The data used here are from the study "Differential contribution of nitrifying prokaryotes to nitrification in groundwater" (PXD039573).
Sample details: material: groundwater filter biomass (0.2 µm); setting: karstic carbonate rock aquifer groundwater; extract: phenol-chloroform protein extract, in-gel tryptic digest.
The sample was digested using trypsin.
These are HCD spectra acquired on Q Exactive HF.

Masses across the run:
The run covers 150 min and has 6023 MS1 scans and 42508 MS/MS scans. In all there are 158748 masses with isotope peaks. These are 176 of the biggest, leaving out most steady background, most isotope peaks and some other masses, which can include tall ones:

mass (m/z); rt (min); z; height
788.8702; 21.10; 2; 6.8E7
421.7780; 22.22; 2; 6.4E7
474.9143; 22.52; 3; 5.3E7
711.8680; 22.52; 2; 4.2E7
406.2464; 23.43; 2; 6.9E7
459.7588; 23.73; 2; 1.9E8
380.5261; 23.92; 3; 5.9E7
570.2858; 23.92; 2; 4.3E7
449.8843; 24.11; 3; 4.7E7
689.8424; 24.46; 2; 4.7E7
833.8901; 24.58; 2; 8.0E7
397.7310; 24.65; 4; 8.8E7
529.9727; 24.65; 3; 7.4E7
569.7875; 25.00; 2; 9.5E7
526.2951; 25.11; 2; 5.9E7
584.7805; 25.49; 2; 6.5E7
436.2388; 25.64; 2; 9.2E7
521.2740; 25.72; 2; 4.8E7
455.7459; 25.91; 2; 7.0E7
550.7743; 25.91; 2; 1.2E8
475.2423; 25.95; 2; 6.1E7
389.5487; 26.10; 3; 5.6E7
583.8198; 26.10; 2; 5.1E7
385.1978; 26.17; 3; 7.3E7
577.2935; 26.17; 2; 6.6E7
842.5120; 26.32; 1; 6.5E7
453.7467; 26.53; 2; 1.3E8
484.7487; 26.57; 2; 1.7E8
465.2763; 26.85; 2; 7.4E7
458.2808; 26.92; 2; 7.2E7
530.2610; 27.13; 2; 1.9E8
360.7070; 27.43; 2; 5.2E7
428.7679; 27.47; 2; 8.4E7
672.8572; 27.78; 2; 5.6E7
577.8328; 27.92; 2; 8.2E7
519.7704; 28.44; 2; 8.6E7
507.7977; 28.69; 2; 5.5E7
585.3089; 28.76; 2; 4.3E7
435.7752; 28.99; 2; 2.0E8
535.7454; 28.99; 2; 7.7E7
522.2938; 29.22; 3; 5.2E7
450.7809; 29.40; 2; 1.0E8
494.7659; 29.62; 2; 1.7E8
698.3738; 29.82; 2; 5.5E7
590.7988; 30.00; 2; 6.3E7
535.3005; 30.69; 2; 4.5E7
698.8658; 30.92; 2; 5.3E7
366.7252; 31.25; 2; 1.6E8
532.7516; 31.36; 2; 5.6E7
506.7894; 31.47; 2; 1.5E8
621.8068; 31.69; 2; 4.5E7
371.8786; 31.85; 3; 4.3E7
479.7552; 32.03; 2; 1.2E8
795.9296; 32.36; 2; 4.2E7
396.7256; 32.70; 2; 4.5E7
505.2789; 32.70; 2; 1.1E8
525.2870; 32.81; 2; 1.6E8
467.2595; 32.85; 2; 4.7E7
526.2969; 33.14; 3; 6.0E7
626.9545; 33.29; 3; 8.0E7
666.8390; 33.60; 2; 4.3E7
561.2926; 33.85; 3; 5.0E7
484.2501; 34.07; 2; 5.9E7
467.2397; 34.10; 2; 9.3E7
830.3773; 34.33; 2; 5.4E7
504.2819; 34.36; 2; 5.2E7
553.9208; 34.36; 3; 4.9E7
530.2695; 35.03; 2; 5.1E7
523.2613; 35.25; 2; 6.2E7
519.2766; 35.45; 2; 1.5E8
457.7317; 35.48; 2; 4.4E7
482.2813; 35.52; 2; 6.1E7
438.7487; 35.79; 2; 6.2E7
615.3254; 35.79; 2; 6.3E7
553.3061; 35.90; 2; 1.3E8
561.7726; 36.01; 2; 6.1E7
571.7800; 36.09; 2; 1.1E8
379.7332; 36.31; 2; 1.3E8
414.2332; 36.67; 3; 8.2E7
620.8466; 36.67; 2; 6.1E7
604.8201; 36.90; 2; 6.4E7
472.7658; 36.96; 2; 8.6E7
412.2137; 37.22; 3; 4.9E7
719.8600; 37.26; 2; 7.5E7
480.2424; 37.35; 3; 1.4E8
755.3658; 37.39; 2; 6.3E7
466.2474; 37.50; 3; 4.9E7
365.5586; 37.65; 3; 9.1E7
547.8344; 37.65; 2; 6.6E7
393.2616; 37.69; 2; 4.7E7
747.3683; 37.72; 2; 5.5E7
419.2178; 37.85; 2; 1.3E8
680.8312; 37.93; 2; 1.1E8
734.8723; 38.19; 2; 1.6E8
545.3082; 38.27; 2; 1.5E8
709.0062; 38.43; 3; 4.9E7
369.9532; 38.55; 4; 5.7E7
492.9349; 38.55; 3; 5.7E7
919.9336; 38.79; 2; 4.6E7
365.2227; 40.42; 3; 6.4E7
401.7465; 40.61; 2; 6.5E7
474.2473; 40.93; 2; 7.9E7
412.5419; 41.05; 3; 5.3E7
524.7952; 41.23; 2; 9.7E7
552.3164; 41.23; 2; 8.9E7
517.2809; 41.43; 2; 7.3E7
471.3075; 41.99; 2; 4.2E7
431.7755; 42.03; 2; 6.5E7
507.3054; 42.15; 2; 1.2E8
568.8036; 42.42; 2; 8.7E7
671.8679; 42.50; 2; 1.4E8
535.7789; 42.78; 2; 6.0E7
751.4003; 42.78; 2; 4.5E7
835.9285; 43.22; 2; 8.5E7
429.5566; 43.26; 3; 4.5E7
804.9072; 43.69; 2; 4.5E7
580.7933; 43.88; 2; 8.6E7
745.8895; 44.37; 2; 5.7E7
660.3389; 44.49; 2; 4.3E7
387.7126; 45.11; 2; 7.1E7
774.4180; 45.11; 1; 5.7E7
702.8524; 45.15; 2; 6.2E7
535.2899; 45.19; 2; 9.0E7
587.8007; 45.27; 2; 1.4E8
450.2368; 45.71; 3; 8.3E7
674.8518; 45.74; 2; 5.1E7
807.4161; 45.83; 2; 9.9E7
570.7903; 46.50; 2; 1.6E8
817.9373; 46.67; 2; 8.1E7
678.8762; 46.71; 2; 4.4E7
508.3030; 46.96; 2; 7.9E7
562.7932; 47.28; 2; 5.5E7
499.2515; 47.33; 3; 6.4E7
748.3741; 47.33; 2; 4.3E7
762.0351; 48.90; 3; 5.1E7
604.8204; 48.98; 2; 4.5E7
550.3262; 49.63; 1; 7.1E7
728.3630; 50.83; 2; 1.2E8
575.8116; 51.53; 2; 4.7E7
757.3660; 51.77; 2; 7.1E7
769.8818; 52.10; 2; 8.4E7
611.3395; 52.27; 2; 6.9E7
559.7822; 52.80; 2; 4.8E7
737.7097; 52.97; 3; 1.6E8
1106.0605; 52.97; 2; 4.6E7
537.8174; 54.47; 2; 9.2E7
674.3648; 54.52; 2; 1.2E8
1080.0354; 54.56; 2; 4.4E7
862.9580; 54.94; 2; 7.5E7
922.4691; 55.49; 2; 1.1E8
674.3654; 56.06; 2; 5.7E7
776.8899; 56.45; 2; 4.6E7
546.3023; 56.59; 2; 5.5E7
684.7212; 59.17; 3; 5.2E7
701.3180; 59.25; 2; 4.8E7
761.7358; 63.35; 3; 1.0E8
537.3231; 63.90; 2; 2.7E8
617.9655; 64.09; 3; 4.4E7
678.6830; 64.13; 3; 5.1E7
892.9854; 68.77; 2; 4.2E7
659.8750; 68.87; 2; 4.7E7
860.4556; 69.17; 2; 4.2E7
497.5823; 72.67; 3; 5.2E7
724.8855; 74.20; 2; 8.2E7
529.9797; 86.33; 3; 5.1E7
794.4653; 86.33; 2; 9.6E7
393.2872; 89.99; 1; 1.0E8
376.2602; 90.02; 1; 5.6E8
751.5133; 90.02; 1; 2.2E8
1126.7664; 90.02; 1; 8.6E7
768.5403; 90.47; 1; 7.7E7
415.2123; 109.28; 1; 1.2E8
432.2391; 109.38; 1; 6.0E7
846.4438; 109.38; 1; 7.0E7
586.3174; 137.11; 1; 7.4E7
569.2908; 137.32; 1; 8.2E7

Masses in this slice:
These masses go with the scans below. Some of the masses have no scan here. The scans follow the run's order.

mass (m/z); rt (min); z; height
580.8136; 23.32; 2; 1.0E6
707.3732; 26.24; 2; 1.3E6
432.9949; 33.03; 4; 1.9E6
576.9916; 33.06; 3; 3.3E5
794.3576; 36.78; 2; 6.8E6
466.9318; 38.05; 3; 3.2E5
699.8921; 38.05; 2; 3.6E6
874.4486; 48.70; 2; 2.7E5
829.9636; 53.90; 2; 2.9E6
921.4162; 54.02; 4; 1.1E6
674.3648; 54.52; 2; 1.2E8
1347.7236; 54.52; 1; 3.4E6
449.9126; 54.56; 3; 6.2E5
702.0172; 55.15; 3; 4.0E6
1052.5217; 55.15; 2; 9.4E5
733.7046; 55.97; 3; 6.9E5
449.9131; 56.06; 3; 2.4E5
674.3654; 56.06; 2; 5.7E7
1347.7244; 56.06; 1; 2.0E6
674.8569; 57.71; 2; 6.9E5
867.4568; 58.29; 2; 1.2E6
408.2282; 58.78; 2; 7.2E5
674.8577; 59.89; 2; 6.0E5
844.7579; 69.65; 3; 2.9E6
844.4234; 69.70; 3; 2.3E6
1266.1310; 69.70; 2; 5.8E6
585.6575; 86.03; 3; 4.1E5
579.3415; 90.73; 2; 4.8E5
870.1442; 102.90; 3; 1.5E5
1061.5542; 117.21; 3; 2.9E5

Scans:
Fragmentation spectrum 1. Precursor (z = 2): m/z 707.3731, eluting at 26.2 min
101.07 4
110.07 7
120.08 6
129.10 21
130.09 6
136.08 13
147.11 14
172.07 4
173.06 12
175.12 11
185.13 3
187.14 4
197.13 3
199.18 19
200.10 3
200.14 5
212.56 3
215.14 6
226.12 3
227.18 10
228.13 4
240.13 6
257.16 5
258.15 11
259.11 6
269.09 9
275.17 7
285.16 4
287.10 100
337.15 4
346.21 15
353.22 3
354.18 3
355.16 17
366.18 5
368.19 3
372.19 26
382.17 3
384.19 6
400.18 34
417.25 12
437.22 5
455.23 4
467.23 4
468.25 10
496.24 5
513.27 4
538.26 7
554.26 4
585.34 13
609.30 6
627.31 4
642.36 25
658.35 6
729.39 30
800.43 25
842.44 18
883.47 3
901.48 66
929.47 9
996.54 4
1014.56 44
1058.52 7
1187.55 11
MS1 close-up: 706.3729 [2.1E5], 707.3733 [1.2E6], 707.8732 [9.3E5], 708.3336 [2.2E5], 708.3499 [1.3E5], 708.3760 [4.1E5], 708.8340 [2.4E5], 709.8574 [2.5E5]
Possible peptides:
1. DGNIITASGPAAAQK [very strong]
Matched peaks:
147.11: y1 +K
275.17: y2 +Q
346.21: y3 +A
417.25: y4 +A
585.34: y6 +PA
642.36: y7 +G
729.39: y8 +S
800.43: y9 +A
901.48: y10 +T
1014.56: y11 +I
173.06: b2 +DG
287.10: b3 +N
400.18: b4 +I
513.27: b5 +I
129.10: y1-H2O
130.09: y1-NH3
257.16: y2-H2O
258.15: y2-NH3
883.47: y10-H2O
996.54: y11-H2O
269.09: b3-H2O
382.17: b4-H2O
496.24: b5-NH3
259.11: a3
372.19: a4
172.07: int(GN)
187.14: int(IT-CO)
197.13: int(IT-H2O)
199.18: int(II-CO)
200.10: int(AQ)
200.14: int(NI-CO)
215.14: int(IT)
226.12: int(GPA)
227.18: int(II)
228.13: int(NI)
240.13: int(PAA)
285.16: int(GNI)
101.07: imm Q

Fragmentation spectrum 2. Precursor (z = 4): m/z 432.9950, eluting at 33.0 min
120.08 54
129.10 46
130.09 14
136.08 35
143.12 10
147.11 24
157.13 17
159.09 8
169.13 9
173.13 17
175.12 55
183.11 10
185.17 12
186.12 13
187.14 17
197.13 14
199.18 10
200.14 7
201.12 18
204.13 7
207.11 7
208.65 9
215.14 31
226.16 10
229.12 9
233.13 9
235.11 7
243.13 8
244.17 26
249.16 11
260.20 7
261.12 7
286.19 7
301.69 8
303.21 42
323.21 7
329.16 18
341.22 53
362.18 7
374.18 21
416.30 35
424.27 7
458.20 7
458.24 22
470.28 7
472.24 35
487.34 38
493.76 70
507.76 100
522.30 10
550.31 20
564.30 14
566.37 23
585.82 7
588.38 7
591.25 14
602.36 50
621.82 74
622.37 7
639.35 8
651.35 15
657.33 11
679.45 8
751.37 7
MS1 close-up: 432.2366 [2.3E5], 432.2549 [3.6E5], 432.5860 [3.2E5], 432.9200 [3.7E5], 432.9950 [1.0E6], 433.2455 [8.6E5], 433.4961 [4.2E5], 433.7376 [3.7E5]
Possible peptides:
1. RGDFDRPVAIDALKR [very strong]
Matched peaks:
175.12: y1 +R
303.21: y2 +K
416.30: y3 +L
208.65: y3^2
487.34: y4 +A
244.17: y4^2
602.36: y5 +D
301.69: y5^2
329.16: b3 +RGD
591.25: b5 +FD
374.18: b6^2 +R
472.24: b8^2 +PV
507.76: b9^2 +A
564.30: b10^2 +I
621.82: b11^2 +D
657.33: b12^2 +A
286.19: y2-NH3
200.14: y3-NH3^2
169.13: int(PV-CO)
197.13: int(PV)
201.12: int(ID-CO)
229.12: int(ID)
424.27: int(RPVA)
120.08: imm F

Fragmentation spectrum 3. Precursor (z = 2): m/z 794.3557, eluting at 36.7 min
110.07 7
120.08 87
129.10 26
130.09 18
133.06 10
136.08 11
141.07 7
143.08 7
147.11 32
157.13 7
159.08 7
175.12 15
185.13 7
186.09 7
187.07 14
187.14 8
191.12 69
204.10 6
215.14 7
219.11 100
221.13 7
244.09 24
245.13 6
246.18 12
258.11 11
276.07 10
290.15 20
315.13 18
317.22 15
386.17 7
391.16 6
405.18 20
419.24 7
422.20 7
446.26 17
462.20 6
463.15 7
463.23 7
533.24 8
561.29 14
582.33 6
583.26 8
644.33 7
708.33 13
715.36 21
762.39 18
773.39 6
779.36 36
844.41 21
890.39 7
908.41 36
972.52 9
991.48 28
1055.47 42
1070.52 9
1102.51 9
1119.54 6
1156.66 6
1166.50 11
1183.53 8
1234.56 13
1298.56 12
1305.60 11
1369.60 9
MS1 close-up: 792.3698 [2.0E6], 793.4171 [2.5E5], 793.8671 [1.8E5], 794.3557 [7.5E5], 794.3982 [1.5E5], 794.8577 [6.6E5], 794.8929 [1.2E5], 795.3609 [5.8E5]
Possible peptides: unidentified

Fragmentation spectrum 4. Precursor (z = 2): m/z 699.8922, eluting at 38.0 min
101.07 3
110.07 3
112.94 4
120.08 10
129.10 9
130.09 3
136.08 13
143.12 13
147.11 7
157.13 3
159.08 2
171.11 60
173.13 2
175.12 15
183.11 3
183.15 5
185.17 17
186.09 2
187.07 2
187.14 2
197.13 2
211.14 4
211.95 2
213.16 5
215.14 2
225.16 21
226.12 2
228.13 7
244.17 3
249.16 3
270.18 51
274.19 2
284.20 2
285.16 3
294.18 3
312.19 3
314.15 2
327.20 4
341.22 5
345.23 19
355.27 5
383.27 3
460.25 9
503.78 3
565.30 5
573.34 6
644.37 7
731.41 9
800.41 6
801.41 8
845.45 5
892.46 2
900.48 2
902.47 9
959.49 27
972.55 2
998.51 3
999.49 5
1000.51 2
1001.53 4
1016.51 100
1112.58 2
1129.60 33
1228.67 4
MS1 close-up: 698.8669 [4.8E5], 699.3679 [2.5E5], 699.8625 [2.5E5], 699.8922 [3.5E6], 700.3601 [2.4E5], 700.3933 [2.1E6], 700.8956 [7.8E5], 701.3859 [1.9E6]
Possible peptides:
1. VAVIGGGNSAIDAVR [very strong]
Matched peaks:
175.12: y1 +R
274.19: y2 +V
345.23: y3 +A
460.25: y4 +D
573.34: y5 +I
644.37: y6 +A
731.41: y7 +S
845.45: y8 +N
902.47: y9 +G
959.49: y10 +G
1016.51: y11 +G
1129.60: y12 +I
565.30: y12^2
1228.67: y13 +V
171.11: b2 +VA
270.18: b3 +V
383.27: b4 +I
998.51: y11-H2O
999.49: y11-NH3
1112.58: y12-NH3
143.12: a2
355.27: a4
159.08: int(SA)
185.17: int(VI-CO)
187.07: int(DA)
213.16: int(VI)
228.13: int(IGG)
284.20: int(AVI)
285.16: int(IGGG)
327.20: int(VIGG)
341.22: int(AVIG)

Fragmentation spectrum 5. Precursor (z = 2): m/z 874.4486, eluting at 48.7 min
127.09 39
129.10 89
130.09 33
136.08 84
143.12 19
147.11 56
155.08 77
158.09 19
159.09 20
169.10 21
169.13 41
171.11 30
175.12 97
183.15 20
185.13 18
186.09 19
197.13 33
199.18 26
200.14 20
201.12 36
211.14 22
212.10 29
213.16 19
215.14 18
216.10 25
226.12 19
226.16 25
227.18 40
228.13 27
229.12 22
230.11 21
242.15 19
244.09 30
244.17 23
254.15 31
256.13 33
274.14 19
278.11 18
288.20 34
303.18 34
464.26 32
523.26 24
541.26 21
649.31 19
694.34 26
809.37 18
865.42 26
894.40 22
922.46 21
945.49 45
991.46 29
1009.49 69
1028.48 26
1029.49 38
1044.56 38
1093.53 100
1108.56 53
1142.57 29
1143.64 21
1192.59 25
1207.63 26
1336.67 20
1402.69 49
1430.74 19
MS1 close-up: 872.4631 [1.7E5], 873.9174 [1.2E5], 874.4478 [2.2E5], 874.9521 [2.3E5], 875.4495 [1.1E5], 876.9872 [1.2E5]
Possible peptides:
1. GPVSAEVVSLDTEGM[Oxidation]LK [very strong]
Matched peaks:
147.11: y1 +K
464.26: y4 +GM[Oxidation]L
694.34: y6 +TE
809.37: y7 +D
922.46: y8 +L
1009.49: y9 +S
1108.56: y10 +V
1207.63: y11 +V
1336.67: y12 +E
155.08: b2 +GP
254.15: b3 +V
541.26: b6 +SAE
129.10: y1-H2O
130.09: y1-NH3
945.49: y9-CH4SO
1044.56: y10-CH4SO
1430.74: y14-CH4SO
127.09: a2
226.16: a3

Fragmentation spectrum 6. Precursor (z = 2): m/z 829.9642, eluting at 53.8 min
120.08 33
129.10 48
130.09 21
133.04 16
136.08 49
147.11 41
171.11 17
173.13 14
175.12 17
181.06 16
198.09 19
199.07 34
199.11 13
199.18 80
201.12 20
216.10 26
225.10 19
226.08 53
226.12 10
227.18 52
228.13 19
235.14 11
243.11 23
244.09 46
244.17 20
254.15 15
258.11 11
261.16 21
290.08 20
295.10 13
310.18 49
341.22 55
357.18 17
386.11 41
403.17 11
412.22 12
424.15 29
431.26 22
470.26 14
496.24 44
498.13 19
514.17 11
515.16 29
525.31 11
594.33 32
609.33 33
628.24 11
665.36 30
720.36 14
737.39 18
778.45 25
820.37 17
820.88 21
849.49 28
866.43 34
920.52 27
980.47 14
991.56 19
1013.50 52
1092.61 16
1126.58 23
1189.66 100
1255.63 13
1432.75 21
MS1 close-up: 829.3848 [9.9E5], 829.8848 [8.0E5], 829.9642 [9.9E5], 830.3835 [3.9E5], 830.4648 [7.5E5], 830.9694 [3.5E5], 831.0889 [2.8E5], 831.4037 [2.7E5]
Possible peptides:
1. IINEPTAAALAYGLNK [moderate]
Matched peaks:
147.11: y1 +K
261.16: y2 +N
431.26: y4 +GL
594.33: y5 +Y
665.36: y6 +A
778.45: y7 +L
849.49: y8 +A
920.52: y9 +A
991.56: y10 +A
1092.61: y11 +T
1189.66: y12 +P
1432.75: y14 +NE
227.18: b2 +II
341.22: b3 +N
470.26: b4 +E
129.10: y1-H2O
130.09: y1-NH3
199.18: a2
357.18: int(INE)
412.22: int(PTAAA)
525.31: int(PTAAAL)
136.08: imm Y

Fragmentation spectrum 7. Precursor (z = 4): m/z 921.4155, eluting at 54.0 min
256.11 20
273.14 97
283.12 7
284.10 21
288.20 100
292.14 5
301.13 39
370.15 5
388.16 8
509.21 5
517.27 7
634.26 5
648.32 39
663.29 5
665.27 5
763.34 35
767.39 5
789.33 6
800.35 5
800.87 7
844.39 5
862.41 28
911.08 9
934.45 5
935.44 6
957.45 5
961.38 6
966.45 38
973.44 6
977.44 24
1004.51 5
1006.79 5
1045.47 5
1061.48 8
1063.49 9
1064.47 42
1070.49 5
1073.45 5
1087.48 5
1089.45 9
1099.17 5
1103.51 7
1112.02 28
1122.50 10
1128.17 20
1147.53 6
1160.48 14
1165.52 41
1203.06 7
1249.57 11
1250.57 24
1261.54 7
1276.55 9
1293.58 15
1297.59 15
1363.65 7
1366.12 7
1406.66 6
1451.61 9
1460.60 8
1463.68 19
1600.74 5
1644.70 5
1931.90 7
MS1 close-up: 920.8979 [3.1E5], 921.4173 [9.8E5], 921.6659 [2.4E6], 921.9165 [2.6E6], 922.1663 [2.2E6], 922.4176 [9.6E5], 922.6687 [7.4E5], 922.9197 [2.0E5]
Possible peptides:
1. NWSNYTWHGDQAPGHPFSHGLQTSDVDMNDVR[Methyl] [weak]
2. NWSNYTWHGDQAPGHPFSHGLQTSDVDMND[Methyl]VR [weak]
The doubt is over which residue is modified.
Matched peaks (top candidate):
288.20: y2 +VR[Methyl]
517.27: y4 +ND
648.32: y5 +M
763.34: y6 +D
862.41: y7 +V
977.44: y8 +D
1064.47: y9 +S
1165.52: y10 +T
1293.58: y11 +Q
1406.66: y12 +L
1463.68: y13 +G
1600.74: y14 +H
800.87: y14^2
844.39: y15^2 +S
1931.90: y17 +PF
966.45: y17^2
1063.49: y19^2 +GH
1112.02: y20^2 +P
1147.53: y21^2 +A
1297.59: y24^2 +GDQ
1366.12: y25^2 +H
911.08: y25^3
1006.79: y27^3 +TW
1099.17: y29^3 +NY
1128.17: y30^3 +S
301.13: b2 +NW
388.16: b3 +S
665.27: b5 +NY
1460.60: b12
1276.55: y11-NH3
957.45: y17-H2O^2
1103.51: y20-NH3^2
1203.06: y22-NH3^2
283.12: b2-H2O
284.10: b2-NH3
370.15: b3-H2O
273.14: a2
292.14: int(PGH)

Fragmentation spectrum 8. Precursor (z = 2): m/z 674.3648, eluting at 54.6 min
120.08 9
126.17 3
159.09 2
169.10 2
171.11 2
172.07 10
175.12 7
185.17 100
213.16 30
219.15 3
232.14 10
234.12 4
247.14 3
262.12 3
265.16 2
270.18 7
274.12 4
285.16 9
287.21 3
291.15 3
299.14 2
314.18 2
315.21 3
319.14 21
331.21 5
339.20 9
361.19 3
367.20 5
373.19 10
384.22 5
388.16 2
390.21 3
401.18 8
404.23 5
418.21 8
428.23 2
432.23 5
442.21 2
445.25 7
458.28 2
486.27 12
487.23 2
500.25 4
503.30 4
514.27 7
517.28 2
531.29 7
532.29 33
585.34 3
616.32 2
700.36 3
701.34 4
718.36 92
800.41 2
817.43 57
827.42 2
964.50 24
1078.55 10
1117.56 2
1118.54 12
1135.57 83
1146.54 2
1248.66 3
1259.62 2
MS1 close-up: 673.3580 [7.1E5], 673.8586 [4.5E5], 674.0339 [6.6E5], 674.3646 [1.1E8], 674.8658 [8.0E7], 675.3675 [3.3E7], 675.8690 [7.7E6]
Possible peptides:
1. VIGNFVWSNVGR [very strong]
Matched peaks:
175.12: y1 +R
232.14: y2 +G
331.21: y3 +V
445.25: y4 +N
532.29: y5 +S
718.36: y6 +W
817.43: y7 +V
964.50: y8 +F
1078.55: y9 +N
1135.57: y10 +G
1248.66: y11 +I
213.16: b2 +VI
270.18: b3 +G
384.22: b4 +N
531.29: b5 +F
314.18: y3-NH3
428.23: y4-NH3
700.36: y6-H2O
701.34: y6-NH3
800.41: y7-NH3
1117.56: y10-H2O
1118.54: y10-NH3
616.32: y11-NH3^2
367.20: b4-NH3
514.27: b5-NH3
185.17: a2
503.30: a5
171.11: int(IG)
172.07: int(GN)
219.15: int(FV-CO)
234.12: int(NF-CO)
247.14: int(FV)
262.12: int(NF)
274.12: int(WS)
285.16: int(IGN)
319.14: int(GNF)
361.19: int(NFV)
373.19: int(VWS)
388.16: int(WSN)
418.21: int(GNFV)
432.23: int(IGNF)
487.23: int(VWSN)
120.08: imm F
159.09: imm W

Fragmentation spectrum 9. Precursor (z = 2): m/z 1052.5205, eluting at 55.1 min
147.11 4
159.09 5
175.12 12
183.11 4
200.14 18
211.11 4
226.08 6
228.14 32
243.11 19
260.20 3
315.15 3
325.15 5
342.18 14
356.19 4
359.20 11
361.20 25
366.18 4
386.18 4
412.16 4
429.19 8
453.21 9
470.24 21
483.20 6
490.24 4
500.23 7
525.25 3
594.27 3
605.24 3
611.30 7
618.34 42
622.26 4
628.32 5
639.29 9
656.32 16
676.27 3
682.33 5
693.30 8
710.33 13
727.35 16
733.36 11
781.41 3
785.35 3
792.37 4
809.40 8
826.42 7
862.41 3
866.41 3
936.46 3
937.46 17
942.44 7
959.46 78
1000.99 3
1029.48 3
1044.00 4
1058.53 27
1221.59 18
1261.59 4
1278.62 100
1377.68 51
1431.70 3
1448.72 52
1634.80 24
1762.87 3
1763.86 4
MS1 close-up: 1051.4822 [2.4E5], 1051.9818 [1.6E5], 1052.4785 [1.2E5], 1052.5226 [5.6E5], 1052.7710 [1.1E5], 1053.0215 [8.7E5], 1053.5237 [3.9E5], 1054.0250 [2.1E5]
Possible peptides:
1. NLNQWAVGYVPEDKEWR [moderate]
Matched peaks:
175.12: y1 +R
361.20: y2 +W
490.24: y3 +E
618.34: y4 +K
733.36: y5 +D
862.41: y6 +E
959.46: y7 +P
1058.53: y8 +V
1221.59: y9 +Y
611.30: y9^2
1278.62: y10 +G
1377.68: y11 +V
1448.72: y12 +A
1634.80: y13 +W
1762.87: y14 +Q
228.14: b2 +NL
342.18: b3 +N
470.24: b4 +Q
656.32: b5 +W
727.35: b6 +A
826.42: b7 +V
942.44: y7-NH3
1261.59: y10-NH3
1431.70: y12-NH3
211.11: b2-NH3
325.15: b3-NH3
453.21: b4-NH3
639.29: b5-NH3
710.33: b6-NH3
809.40: b7-NH3
866.41: b8-NH3
1029.48: b9-NH3
200.14: a2
628.32: a5
1044.00: precursor-NH3^2
243.11: int(NQ)
315.15: int(QW)
356.19: int(LNQ)
386.18: int(QWA)
429.19: int(NQW)
500.23: int(NQWA)
785.35: int(PEDKEW)
159.09: imm W
1763.86: y14 M+1

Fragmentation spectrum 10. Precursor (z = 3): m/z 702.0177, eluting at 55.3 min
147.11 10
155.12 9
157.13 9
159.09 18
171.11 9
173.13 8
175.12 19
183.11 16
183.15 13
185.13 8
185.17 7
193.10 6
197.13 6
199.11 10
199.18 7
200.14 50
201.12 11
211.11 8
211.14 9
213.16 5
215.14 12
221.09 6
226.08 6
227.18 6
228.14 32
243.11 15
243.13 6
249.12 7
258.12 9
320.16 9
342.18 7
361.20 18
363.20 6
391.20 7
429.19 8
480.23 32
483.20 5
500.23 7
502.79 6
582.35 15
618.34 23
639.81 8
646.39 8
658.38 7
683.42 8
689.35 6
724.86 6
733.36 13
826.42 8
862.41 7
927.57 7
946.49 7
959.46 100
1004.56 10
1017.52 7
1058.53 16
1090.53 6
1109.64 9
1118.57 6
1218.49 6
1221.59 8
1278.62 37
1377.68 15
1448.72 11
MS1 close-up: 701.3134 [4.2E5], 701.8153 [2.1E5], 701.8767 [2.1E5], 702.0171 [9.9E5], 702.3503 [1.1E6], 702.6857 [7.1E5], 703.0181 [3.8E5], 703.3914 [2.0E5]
Possible peptides:
1. NLNQWAVGYVPEDKEWR [moderate]
Matched peaks:
175.12: y1 +R
361.20: y2 +W
618.34: y4 +KE
733.36: y5 +D
862.41: y6 +E
959.46: y7 +P
480.23: y7^2
1058.53: y8 +V
1221.59: y9 +Y
1278.62: y10 +G
639.81: y10^2
1377.68: y11 +V
689.35: y11^2
1448.72: y12 +A
724.86: y12^2
228.14: b2 +NL
342.18: b3 +N
826.42: b7
211.11: b2-NH3
200.14: a2
171.11: int(AV)
193.10: int(GY-CO)
197.13: int(VP)
221.09: int(GY)
243.11: int(NQ)
258.12: int(WA)
320.16: int(VGY)
391.20: int(AVGY)
429.19: int(NQW)
500.23: int(NQWA)
159.09: imm W

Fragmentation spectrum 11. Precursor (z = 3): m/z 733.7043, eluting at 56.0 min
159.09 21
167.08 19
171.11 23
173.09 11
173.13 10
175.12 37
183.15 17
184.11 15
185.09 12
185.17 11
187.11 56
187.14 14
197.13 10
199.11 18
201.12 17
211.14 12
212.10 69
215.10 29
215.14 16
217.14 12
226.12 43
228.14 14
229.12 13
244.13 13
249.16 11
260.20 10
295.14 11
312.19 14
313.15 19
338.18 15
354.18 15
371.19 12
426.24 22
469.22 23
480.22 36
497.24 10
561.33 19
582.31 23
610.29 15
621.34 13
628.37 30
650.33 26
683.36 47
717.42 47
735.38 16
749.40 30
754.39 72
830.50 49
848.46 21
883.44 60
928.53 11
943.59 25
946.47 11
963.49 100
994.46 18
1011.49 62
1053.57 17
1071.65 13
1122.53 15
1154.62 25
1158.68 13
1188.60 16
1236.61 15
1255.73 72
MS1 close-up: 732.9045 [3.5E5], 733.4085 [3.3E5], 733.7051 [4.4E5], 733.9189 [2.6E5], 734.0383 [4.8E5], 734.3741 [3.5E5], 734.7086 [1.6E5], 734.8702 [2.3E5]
Possible peptides:
1. DVVGIHNLDPQQEATLMYR [very strong]
Matched peaks:
175.12: y1 +R
338.18: y2 +Y
469.22: y3 +M
582.31: y4 +L
683.36: y5 +T
754.39: y6 +A
883.44: y7 +E
1011.49: y8 +Q
1236.61: y10 +PQ
215.10: b2 +DV
371.19: b4 +VG
621.34: b6 +IH
735.38: b7 +N
848.46: b8 +L
963.49: b9 +D
1188.60: b11 +PQ
994.46: y8-NH3
497.24: y8-H2O^2
1122.53: y9-NH3
610.29: y10-NH3^2
946.47: b9-NH3
650.33: b12-NH3^2
187.11: a2
171.11: int(GI)
173.09: int(AT)
187.14: int(TL-CO)
197.13: int(TL-H2O)
201.12: int(LD-CO)
215.14: int(TL)
226.12: int(PQ)
228.14: int(NL)
229.12: int(LD)
354.18: int(PQQ)
480.22: int(HNLD)

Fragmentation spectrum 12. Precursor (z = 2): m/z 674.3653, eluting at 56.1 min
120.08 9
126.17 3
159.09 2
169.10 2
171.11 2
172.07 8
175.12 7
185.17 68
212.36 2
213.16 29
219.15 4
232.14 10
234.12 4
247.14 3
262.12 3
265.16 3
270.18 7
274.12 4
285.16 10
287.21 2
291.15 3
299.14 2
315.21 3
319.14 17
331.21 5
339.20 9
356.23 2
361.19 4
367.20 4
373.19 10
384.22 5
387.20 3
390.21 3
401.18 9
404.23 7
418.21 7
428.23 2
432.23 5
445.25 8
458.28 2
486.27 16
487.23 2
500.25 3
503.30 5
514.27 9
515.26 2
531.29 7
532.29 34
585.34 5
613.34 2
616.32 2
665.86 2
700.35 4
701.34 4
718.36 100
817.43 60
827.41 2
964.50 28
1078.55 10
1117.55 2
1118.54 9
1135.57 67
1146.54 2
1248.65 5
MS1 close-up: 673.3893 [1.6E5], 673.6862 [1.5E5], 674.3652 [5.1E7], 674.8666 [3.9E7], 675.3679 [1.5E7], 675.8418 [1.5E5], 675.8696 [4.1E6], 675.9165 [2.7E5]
Same precursor as scan 8, but 2 min later. Shared peaks include scan 8's y4, y5, y6, y7, y8, y9, y10 and y11.
Possible peptides:
1. VIGNFVWSNVGR [very strong]
Matched peaks:
175.12: y1 +R
232.14: y2 +G
331.21: y3 +V
445.25: y4 +N
532.29: y5 +S
718.36: y6 +W
817.43: y7 +V
964.50: y8 +F
1078.55: y9 +N
1135.57: y10 +G
1248.65: y11 +I
213.16: b2 +VI
270.18: b3 +G
384.22: b4 +N
531.29: b5 +F
428.23: y4-NH3
515.26: y5-NH3
700.35: y6-H2O
701.34: y6-NH3
1117.55: y10-H2O
1118.54: y10-NH3
616.32: y11-NH3^2
367.20: b4-NH3
514.27: b5-NH3
613.34: b6-NH3
185.17: a2
356.23: a4
503.30: a5
665.86: precursor-NH3^2
171.11: int(IG)
172.07: int(GN)
219.15: int(FV-CO)
234.12: int(NF-CO)
247.14: int(FV)
262.12: int(NF)
274.12: int(WS)
285.16: int(IGN)
319.14: int(GNF)
361.19: int(NFV)
373.19: int(VWS)
418.21: int(GNFV)
432.23: int(IGNF)
487.23: int(VWSN)
120.08: imm F
159.09: imm W

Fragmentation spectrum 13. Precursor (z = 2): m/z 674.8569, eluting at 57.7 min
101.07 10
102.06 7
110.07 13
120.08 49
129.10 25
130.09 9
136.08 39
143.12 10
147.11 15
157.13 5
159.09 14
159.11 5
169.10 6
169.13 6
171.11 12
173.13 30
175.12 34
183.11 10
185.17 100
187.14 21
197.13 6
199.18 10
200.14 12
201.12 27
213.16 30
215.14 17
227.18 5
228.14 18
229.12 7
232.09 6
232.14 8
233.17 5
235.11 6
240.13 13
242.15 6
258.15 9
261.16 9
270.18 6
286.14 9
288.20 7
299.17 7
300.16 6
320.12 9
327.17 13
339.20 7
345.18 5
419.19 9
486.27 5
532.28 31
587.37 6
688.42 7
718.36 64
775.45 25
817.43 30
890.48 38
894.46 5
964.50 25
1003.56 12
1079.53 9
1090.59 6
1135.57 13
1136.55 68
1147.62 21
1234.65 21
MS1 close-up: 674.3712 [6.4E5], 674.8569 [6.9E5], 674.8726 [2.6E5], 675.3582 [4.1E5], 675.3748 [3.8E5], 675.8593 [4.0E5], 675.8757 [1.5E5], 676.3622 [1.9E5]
Relative to scan 12, this peptide measures about 0.98 Da heavier. Shared peaks include that scan's b2, b3, y1, y2, y6 and y8. Shifted by that mass: scan 12's y9 to 1079.53, y10 to 1136.55.
Possible peptides:
1. VIGN[Deamidated]FVWSNVGR [very strong]
Matched peaks:
175.12: y1 +R
232.14: y2 +G
718.36: y6
964.50: y8 +FV
1079.53: y9 +N[Deamidated]
1136.55: y10 +G
213.16: b2 +VI
270.18: b3 +G
817.43: b7
185.17: a2
143.12: int(IG-CO)
171.11: int(IG)
286.14: int(IGN[Deamidated])
320.12: int(GN[Deamidated]F)
419.19: int(GN[Deamidated]FV)
120.08: imm F
159.09: imm W

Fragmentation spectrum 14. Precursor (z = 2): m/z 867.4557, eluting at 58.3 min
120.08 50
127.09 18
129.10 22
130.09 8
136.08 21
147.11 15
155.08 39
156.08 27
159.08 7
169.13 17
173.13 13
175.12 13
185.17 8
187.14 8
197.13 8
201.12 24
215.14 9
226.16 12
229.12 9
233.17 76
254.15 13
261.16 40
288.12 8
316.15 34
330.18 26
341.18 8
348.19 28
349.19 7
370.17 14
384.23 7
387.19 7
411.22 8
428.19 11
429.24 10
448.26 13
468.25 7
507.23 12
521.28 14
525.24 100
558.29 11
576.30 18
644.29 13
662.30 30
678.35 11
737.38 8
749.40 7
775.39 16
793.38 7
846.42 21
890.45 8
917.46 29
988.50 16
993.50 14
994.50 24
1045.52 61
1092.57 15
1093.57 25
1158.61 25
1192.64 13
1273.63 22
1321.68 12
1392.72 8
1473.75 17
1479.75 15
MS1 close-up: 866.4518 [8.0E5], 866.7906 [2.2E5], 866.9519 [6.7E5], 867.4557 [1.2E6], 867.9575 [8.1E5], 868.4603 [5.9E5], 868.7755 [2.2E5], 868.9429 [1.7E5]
Possible peptides:
1. GPVSAEVVSLDTEGMLK as its M+2 isotope [strong]
Matched peaks:
147.11: y1 +K
448.26: y4 +GML
678.35: y6 +TE
793.38: y7 +D
993.50: y9 +SL
1092.57: y10 +V
155.08: b2 +GP
254.15: b3 +V
341.18: b4 +S
129.10: y1-H2O
130.09: y1-NH3
127.09: a2
226.16: a3
994.50: y9 M+1
1093.57: y10 M+1

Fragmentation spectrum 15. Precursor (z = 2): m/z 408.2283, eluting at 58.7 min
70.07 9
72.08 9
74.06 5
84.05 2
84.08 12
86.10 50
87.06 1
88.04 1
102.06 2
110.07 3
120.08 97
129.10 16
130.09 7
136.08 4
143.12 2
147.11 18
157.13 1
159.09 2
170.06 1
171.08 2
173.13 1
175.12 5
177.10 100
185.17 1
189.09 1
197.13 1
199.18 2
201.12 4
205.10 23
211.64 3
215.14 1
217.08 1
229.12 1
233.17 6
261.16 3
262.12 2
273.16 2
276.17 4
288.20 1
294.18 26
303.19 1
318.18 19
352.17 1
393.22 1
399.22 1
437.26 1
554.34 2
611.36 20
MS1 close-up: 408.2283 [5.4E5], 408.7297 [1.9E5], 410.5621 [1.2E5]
Possible peptides: no peptide assigned

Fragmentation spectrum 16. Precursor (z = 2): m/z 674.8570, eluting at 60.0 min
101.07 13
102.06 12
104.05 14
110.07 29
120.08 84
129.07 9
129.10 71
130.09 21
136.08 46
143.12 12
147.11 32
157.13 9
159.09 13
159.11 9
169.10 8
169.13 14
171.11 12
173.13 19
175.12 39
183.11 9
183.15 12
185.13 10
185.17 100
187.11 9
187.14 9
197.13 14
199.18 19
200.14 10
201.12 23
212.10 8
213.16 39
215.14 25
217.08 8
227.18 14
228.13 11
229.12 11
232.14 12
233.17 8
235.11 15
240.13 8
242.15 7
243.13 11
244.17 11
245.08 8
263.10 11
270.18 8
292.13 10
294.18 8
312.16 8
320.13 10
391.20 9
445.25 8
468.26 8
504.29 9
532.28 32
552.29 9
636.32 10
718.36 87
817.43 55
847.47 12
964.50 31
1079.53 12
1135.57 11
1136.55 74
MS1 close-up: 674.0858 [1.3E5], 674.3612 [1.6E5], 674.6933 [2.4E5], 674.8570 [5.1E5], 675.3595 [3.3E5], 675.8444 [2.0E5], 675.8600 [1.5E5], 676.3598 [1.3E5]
Same precursor as scan 13, but 2 min later. Recurring here: that scan's b3, b7, y1, y2, y6, y8, y9 and y10.
Possible peptides:
1. VIGN[Deamidated]FVWSNVGR [very strong]
Matched peaks:
175.12: y1 +R
232.14: y2 +G
445.25: y4 +NV
718.36: y6 +WS
964.50: y8 +FV
1079.53: y9 +N[Deamidated]
1136.55: y10 +G
213.16: b2 +VI
270.18: b3 +G
817.43: b7
185.17: a2
143.12: int(IG-CO)
171.11: int(IG)
235.11: int(N[Deamidated]F-CO)
263.10: int(N[Deamidated]F)
320.13: int(GN[Deamidated]F)
120.08: imm F
159.09: imm W

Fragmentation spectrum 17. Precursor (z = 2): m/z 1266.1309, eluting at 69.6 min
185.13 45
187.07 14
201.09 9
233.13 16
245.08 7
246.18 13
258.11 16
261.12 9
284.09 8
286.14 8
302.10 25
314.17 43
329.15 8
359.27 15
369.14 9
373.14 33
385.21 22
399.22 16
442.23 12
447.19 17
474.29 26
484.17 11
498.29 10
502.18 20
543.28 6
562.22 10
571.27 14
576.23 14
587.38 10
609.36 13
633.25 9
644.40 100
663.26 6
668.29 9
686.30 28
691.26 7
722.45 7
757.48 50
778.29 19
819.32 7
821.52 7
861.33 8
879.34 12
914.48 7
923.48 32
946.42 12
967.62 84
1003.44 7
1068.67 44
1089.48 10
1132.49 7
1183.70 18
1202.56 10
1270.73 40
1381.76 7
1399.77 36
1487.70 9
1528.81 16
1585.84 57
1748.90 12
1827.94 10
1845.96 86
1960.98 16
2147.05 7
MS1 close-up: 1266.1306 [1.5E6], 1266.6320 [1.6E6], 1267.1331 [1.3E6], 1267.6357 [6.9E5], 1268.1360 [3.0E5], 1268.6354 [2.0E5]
Possible peptides:
1. ALEAGEDPYGEESDTPIIGLDLVK [very strong]
Matched peaks:
246.18: y2 +VK
359.27: y3 +L
474.29: y4 +D
587.38: y5 +L
644.40: y6 +G
757.48: y7 +I
967.62: y9 +PI
1068.67: y10 +T
1183.70: y11 +D
1270.73: y12 +S
1399.77: y13 +E
1528.81: y14 +E
1585.84: y15 +G
1748.90: y16 +Y
1845.96: y17 +P
923.48: y17^2
1960.98: y18 +D
2147.05: y20 +GE
185.13: b2 +AL
314.17: b3 +E
385.21: b4 +A
442.23: b5 +G
571.27: b6 +E
686.30: b7 +D
946.42: b9 +PY
1003.44: b10 +G
1132.49: b11 +E
1381.76: y13-H2O
1827.94: y17-H2O
914.48: y17-H2O^2
668.29: b7-H2O
543.28: a6
187.07: int(GE)
201.09: int(EA)
233.13: int(PY-CO)
245.08: int(ED)
258.11: int(EAG)
261.12: int(PY)
284.09: int(GED-H2O)
286.14: int(GLD)
302.10: int(GED)
373.14: int(AGED)
399.22: int(IGLD)
447.19: int(PYGE)
576.23: int(PYGEE)
609.36: int(PIIGLD)
663.26: int(PYGEES)

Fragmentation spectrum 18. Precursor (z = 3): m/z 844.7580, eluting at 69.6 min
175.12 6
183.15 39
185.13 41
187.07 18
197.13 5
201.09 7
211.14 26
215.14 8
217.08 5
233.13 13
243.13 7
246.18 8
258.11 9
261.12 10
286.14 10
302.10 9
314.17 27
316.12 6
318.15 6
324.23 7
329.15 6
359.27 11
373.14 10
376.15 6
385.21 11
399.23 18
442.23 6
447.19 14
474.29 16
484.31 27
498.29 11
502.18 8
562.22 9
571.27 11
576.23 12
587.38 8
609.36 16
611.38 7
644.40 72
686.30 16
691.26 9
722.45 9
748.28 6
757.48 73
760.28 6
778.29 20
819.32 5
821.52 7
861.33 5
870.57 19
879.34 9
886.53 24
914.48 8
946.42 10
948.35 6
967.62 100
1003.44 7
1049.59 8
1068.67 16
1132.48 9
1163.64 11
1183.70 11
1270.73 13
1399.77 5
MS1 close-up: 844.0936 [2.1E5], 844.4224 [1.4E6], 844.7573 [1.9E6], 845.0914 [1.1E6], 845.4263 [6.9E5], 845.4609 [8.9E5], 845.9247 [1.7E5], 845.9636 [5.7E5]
Possible peptides:
1. ALEAGEDPYGEESDTPIIGLDLVK as its M+1 isotope [very strong]
Matched peaks:
246.18: y2 +VK
359.27: y3 +L
474.29: y4 +D
587.38: y5 +L
644.40: y6 +G
757.48: y7 +I
870.57: y8 +I
967.62: y9 +P
484.31: y9^2
1068.67: y10 +T
1183.70: y11 +D
1270.73: y12 +S
1399.77: y13 +E
185.13: b2 +AL
314.17: b3 +E
385.21: b4 +A
442.23: b5 +G
571.27: b6 +E
686.30: b7 +D
946.42: b9 +PY
1003.44: b10 +G
1132.48: b11 +E
914.48: y17-H2O^2
183.15: int(PI-CO)
187.07: int(GE)
201.09: int(EA)
211.14: int(PI)
215.14: int(LE-CO)
217.08: int(ES)
233.13: int(PY-CO)
243.13: int(LE)
258.11: int(EAG)
261.12: int(PY)
286.14: int(GLD)
302.10: int(GED)
316.12: int(GEE)
318.15: int(PYG)
324.23: int(PII)
373.14: int(AGED)
376.15: int(DPY)
399.23: int(IGLD)
447.19: int(PYGE)
576.23: int(PYGEE)
609.36: int(PIIGLD)

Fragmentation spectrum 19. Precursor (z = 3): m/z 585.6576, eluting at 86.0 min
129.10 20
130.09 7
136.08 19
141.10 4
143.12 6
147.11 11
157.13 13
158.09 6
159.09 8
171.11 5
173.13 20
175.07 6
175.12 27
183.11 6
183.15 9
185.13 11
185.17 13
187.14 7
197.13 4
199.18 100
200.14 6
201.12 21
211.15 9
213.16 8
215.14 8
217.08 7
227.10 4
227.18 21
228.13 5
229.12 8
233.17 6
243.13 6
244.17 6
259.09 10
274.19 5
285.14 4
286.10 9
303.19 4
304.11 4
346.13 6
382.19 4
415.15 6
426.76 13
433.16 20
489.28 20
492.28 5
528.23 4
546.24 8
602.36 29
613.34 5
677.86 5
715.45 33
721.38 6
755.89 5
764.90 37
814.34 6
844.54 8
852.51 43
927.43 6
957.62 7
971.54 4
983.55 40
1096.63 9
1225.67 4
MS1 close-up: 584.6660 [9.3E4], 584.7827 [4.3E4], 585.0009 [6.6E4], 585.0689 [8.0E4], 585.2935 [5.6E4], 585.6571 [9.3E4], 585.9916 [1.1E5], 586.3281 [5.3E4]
Possible peptides:
1. IISSEEIMHLLSQVR [very strong]
Matched peaks:
175.12: y1 +R
274.19: y2 +V
489.28: y4 +SQ
602.36: y5 +L
715.45: y6 +L
852.51: y7 +H
426.76: y7^2
983.55: y8 +M
492.28: y8^2
1096.63: y9 +I
1225.67: y10 +E
613.34: y10^2
677.86: y11^2 +E
721.38: y12^2 +S
764.90: y13^2 +S
227.18: b2 +II
158.09: y1-NH3
755.89: y13-H2O^2
199.18: a2
173.13: int(IS-CO)
175.07: int(SS)
183.11: int(IS-H2O)
200.14: int(QV-CO)
201.12: int(IS)
215.14: int(EI-CO)
217.08: int(SE)
228.13: int(QV)
243.13: int(EI)
259.09: int(EE)
286.10: int(SSE-H2O)
304.11: int(SSE)
346.13: int(SEE)
382.19: int(IMH)
433.16: int(SSEE)

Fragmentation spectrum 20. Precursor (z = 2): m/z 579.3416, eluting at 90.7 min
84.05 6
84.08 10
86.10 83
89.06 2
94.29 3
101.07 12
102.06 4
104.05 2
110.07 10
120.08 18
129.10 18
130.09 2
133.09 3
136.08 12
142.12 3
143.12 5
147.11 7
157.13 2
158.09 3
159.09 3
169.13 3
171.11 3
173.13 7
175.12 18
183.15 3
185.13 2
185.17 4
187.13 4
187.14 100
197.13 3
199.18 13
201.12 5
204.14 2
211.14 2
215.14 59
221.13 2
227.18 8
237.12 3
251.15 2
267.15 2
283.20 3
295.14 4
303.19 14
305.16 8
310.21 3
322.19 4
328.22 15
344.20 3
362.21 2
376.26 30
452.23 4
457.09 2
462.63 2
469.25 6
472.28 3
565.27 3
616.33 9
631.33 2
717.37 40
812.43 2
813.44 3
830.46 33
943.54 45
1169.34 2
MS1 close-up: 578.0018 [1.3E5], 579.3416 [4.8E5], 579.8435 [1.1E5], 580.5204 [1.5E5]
Possible peptides:
1. TLLLTFFFR [very strong]
Matched peaks:
175.12: y1 +R
322.19: y2 +F
469.25: y3 +F
616.33: y4 +F
717.37: y5 +T
830.46: y6 +L
943.54: y7 +L
472.28: y7^2
215.14: b2 +TL
328.22: b3 +L
158.09: y1-NH3
305.16: y2-NH3
452.23: y3-NH3
197.13: b2-H2O
310.21: b3-H2O
187.14: a2
199.18: int(LL-CO)
227.18: int(LL)
267.15: int(FF-CO)
295.14: int(FF)
86.10: imm L/I
120.08: imm F

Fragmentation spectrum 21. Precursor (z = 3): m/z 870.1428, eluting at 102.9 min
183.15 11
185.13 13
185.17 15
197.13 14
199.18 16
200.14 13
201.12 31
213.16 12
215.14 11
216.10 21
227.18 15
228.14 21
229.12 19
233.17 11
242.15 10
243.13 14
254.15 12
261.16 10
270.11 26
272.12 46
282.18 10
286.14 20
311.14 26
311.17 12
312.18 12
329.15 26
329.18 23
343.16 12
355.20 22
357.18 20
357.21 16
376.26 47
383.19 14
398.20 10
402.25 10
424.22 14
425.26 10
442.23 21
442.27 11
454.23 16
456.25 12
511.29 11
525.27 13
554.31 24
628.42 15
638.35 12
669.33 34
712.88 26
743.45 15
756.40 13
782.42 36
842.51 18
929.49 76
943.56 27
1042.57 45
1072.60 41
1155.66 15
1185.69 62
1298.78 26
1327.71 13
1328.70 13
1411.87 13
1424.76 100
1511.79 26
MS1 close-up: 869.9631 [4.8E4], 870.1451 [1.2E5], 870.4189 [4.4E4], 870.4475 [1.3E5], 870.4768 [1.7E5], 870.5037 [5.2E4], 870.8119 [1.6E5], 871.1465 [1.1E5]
Possible peptides:
1. VGDLASILTNLSPGDILFIDE[Methyl]VHR [weak]
Matched peaks:
312.18: y2 +HR
554.31: y4 +E[Methyl]V
669.33: y5 +D
782.42: y6 +I
929.49: y7 +F
1042.57: y8 +L
1155.66: y9 +I
1327.71: y11 +GD
1424.76: y12 +P
712.88: y12^2
1511.79: y13 +S
756.40: y13^2
272.12: b3 +VGD
456.25: b5 +LA
525.27: b6-H2O
638.35: b7-H2O
270.11: int(PGD)
286.14: int(GDL)
311.17: int(LTN-H2O)
329.18: int(LTN)
355.20: int(LSPG)
357.18: int(GDLA)
383.19: int(PGDI)
442.27: int(ILTN)
1328.70: y11 M+1

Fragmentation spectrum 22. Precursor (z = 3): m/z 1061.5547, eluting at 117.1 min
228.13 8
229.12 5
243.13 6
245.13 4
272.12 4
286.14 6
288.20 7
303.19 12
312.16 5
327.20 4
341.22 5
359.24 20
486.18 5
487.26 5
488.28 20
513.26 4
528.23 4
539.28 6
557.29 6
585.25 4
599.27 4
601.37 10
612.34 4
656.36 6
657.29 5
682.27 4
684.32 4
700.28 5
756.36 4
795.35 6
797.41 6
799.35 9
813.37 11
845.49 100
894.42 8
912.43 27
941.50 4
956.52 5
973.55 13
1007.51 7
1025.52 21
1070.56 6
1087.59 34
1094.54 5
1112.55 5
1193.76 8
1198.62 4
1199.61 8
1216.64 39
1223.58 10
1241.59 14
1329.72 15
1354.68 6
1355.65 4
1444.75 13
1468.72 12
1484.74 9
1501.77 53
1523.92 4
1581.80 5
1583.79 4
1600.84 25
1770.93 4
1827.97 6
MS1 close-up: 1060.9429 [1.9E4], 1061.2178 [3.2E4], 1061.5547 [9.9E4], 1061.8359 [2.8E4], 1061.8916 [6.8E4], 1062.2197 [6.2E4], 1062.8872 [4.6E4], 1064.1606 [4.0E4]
Possible peptides:
1. LDGPDTDVVISEIGGIVGDIENQPFLEAIR as its M+1 isotope [very strong]
Matched peaks:
288.20: y2 +IR
359.24: y3 +A
488.28: y4 +E
601.37: y5 +L
845.49: y7 +PF
973.55: y8 +Q
1087.59: y9 +N
1216.64: y10 +E
1329.72: y11 +I
1444.75: y12 +D
1501.77: y13 +G
1600.84: y14 +V
1827.97: y17 +GGI
229.12: b2 +LD
286.14: b3 +G
599.27: b6 +PDT
813.37: b8 +DV
912.43: b9 +V
1025.52: b10 +I
1112.55: b11 +S
1241.59: b12 +E
1354.68: b13 +I
1468.72: b15 +GG
1581.80: b16 +I
956.52: y8-NH3
1198.62: y10-H2O
1199.61: y10-NH3
656.36: y11-H2O^2
1484.74: y13-NH3
795.35: b8-H2O
894.42: b9-H2O
1007.51: b10-H2O
1094.54: b11-H2O
1223.58: b12-H2O
228.13: int(IGG)
243.13: int(EI)
245.13: int(PF)
272.12: int(VGD)
327.20: int(GGIV)
341.22: int(IGGI)
487.26: int(PFLE)
528.23: int(PDTDV)

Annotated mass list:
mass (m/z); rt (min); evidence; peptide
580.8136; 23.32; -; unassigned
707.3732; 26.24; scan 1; DGNIITASGPAAAQK
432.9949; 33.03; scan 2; RGDFDRPVAIDALKR
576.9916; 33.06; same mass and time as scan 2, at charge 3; RGDFDRPVAIDALKR
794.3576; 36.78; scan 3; unassigned
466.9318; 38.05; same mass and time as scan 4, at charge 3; VAVIGGGNSAIDAVR
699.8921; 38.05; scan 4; VAVIGGGNSAIDAVR
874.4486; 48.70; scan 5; GPVSAEVVSLDTEGM[Oxidation]LK
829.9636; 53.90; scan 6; IINEPTAAALAYGLNK (uncertain)
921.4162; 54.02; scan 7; NWSNYTWHGDQAPGHPFSHGLQTSDVDMNDVR[Methyl] (site uncertain)
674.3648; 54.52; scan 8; VIGNFVWSNVGR
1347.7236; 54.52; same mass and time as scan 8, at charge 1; VIGNFVWSNVGR
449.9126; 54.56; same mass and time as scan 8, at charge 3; VIGNFVWSNVGR
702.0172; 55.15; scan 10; NLNQWAVGYVPEDKEWR (uncertain)
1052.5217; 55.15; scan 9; NLNQWAVGYVPEDKEWR (uncertain)
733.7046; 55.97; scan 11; DVVGIHNLDPQQEATLMYR
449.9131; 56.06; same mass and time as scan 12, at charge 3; VIGNFVWSNVGR
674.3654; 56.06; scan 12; VIGNFVWSNVGR
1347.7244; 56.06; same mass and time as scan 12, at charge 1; VIGNFVWSNVGR
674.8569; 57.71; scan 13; VIGN[Deamidated]FVWSNVGR
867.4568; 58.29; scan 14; GPVSAEVVSLDTEGMLK as its M+2 isotope
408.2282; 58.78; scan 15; unassigned
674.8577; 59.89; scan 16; VIGN[Deamidated]FVWSNVGR
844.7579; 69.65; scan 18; ALEAGEDPYGEESDTPIIGLDLVK as its M+1 isotope
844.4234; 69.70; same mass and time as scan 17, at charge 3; ALEAGEDPYGEESDTPIIGLDLVK
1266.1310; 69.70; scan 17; ALEAGEDPYGEESDTPIIGLDLVK
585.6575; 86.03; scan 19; IISSEEIMHLLSQVR
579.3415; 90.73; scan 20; TLLLTFFFR
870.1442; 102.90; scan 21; VGDLASILTNLSPGDILFIDE[Methyl]VHR (uncertain)
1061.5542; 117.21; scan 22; LDGPDTDVVISEIGGIVGDIENQPFLEAIR as its M+1 isotope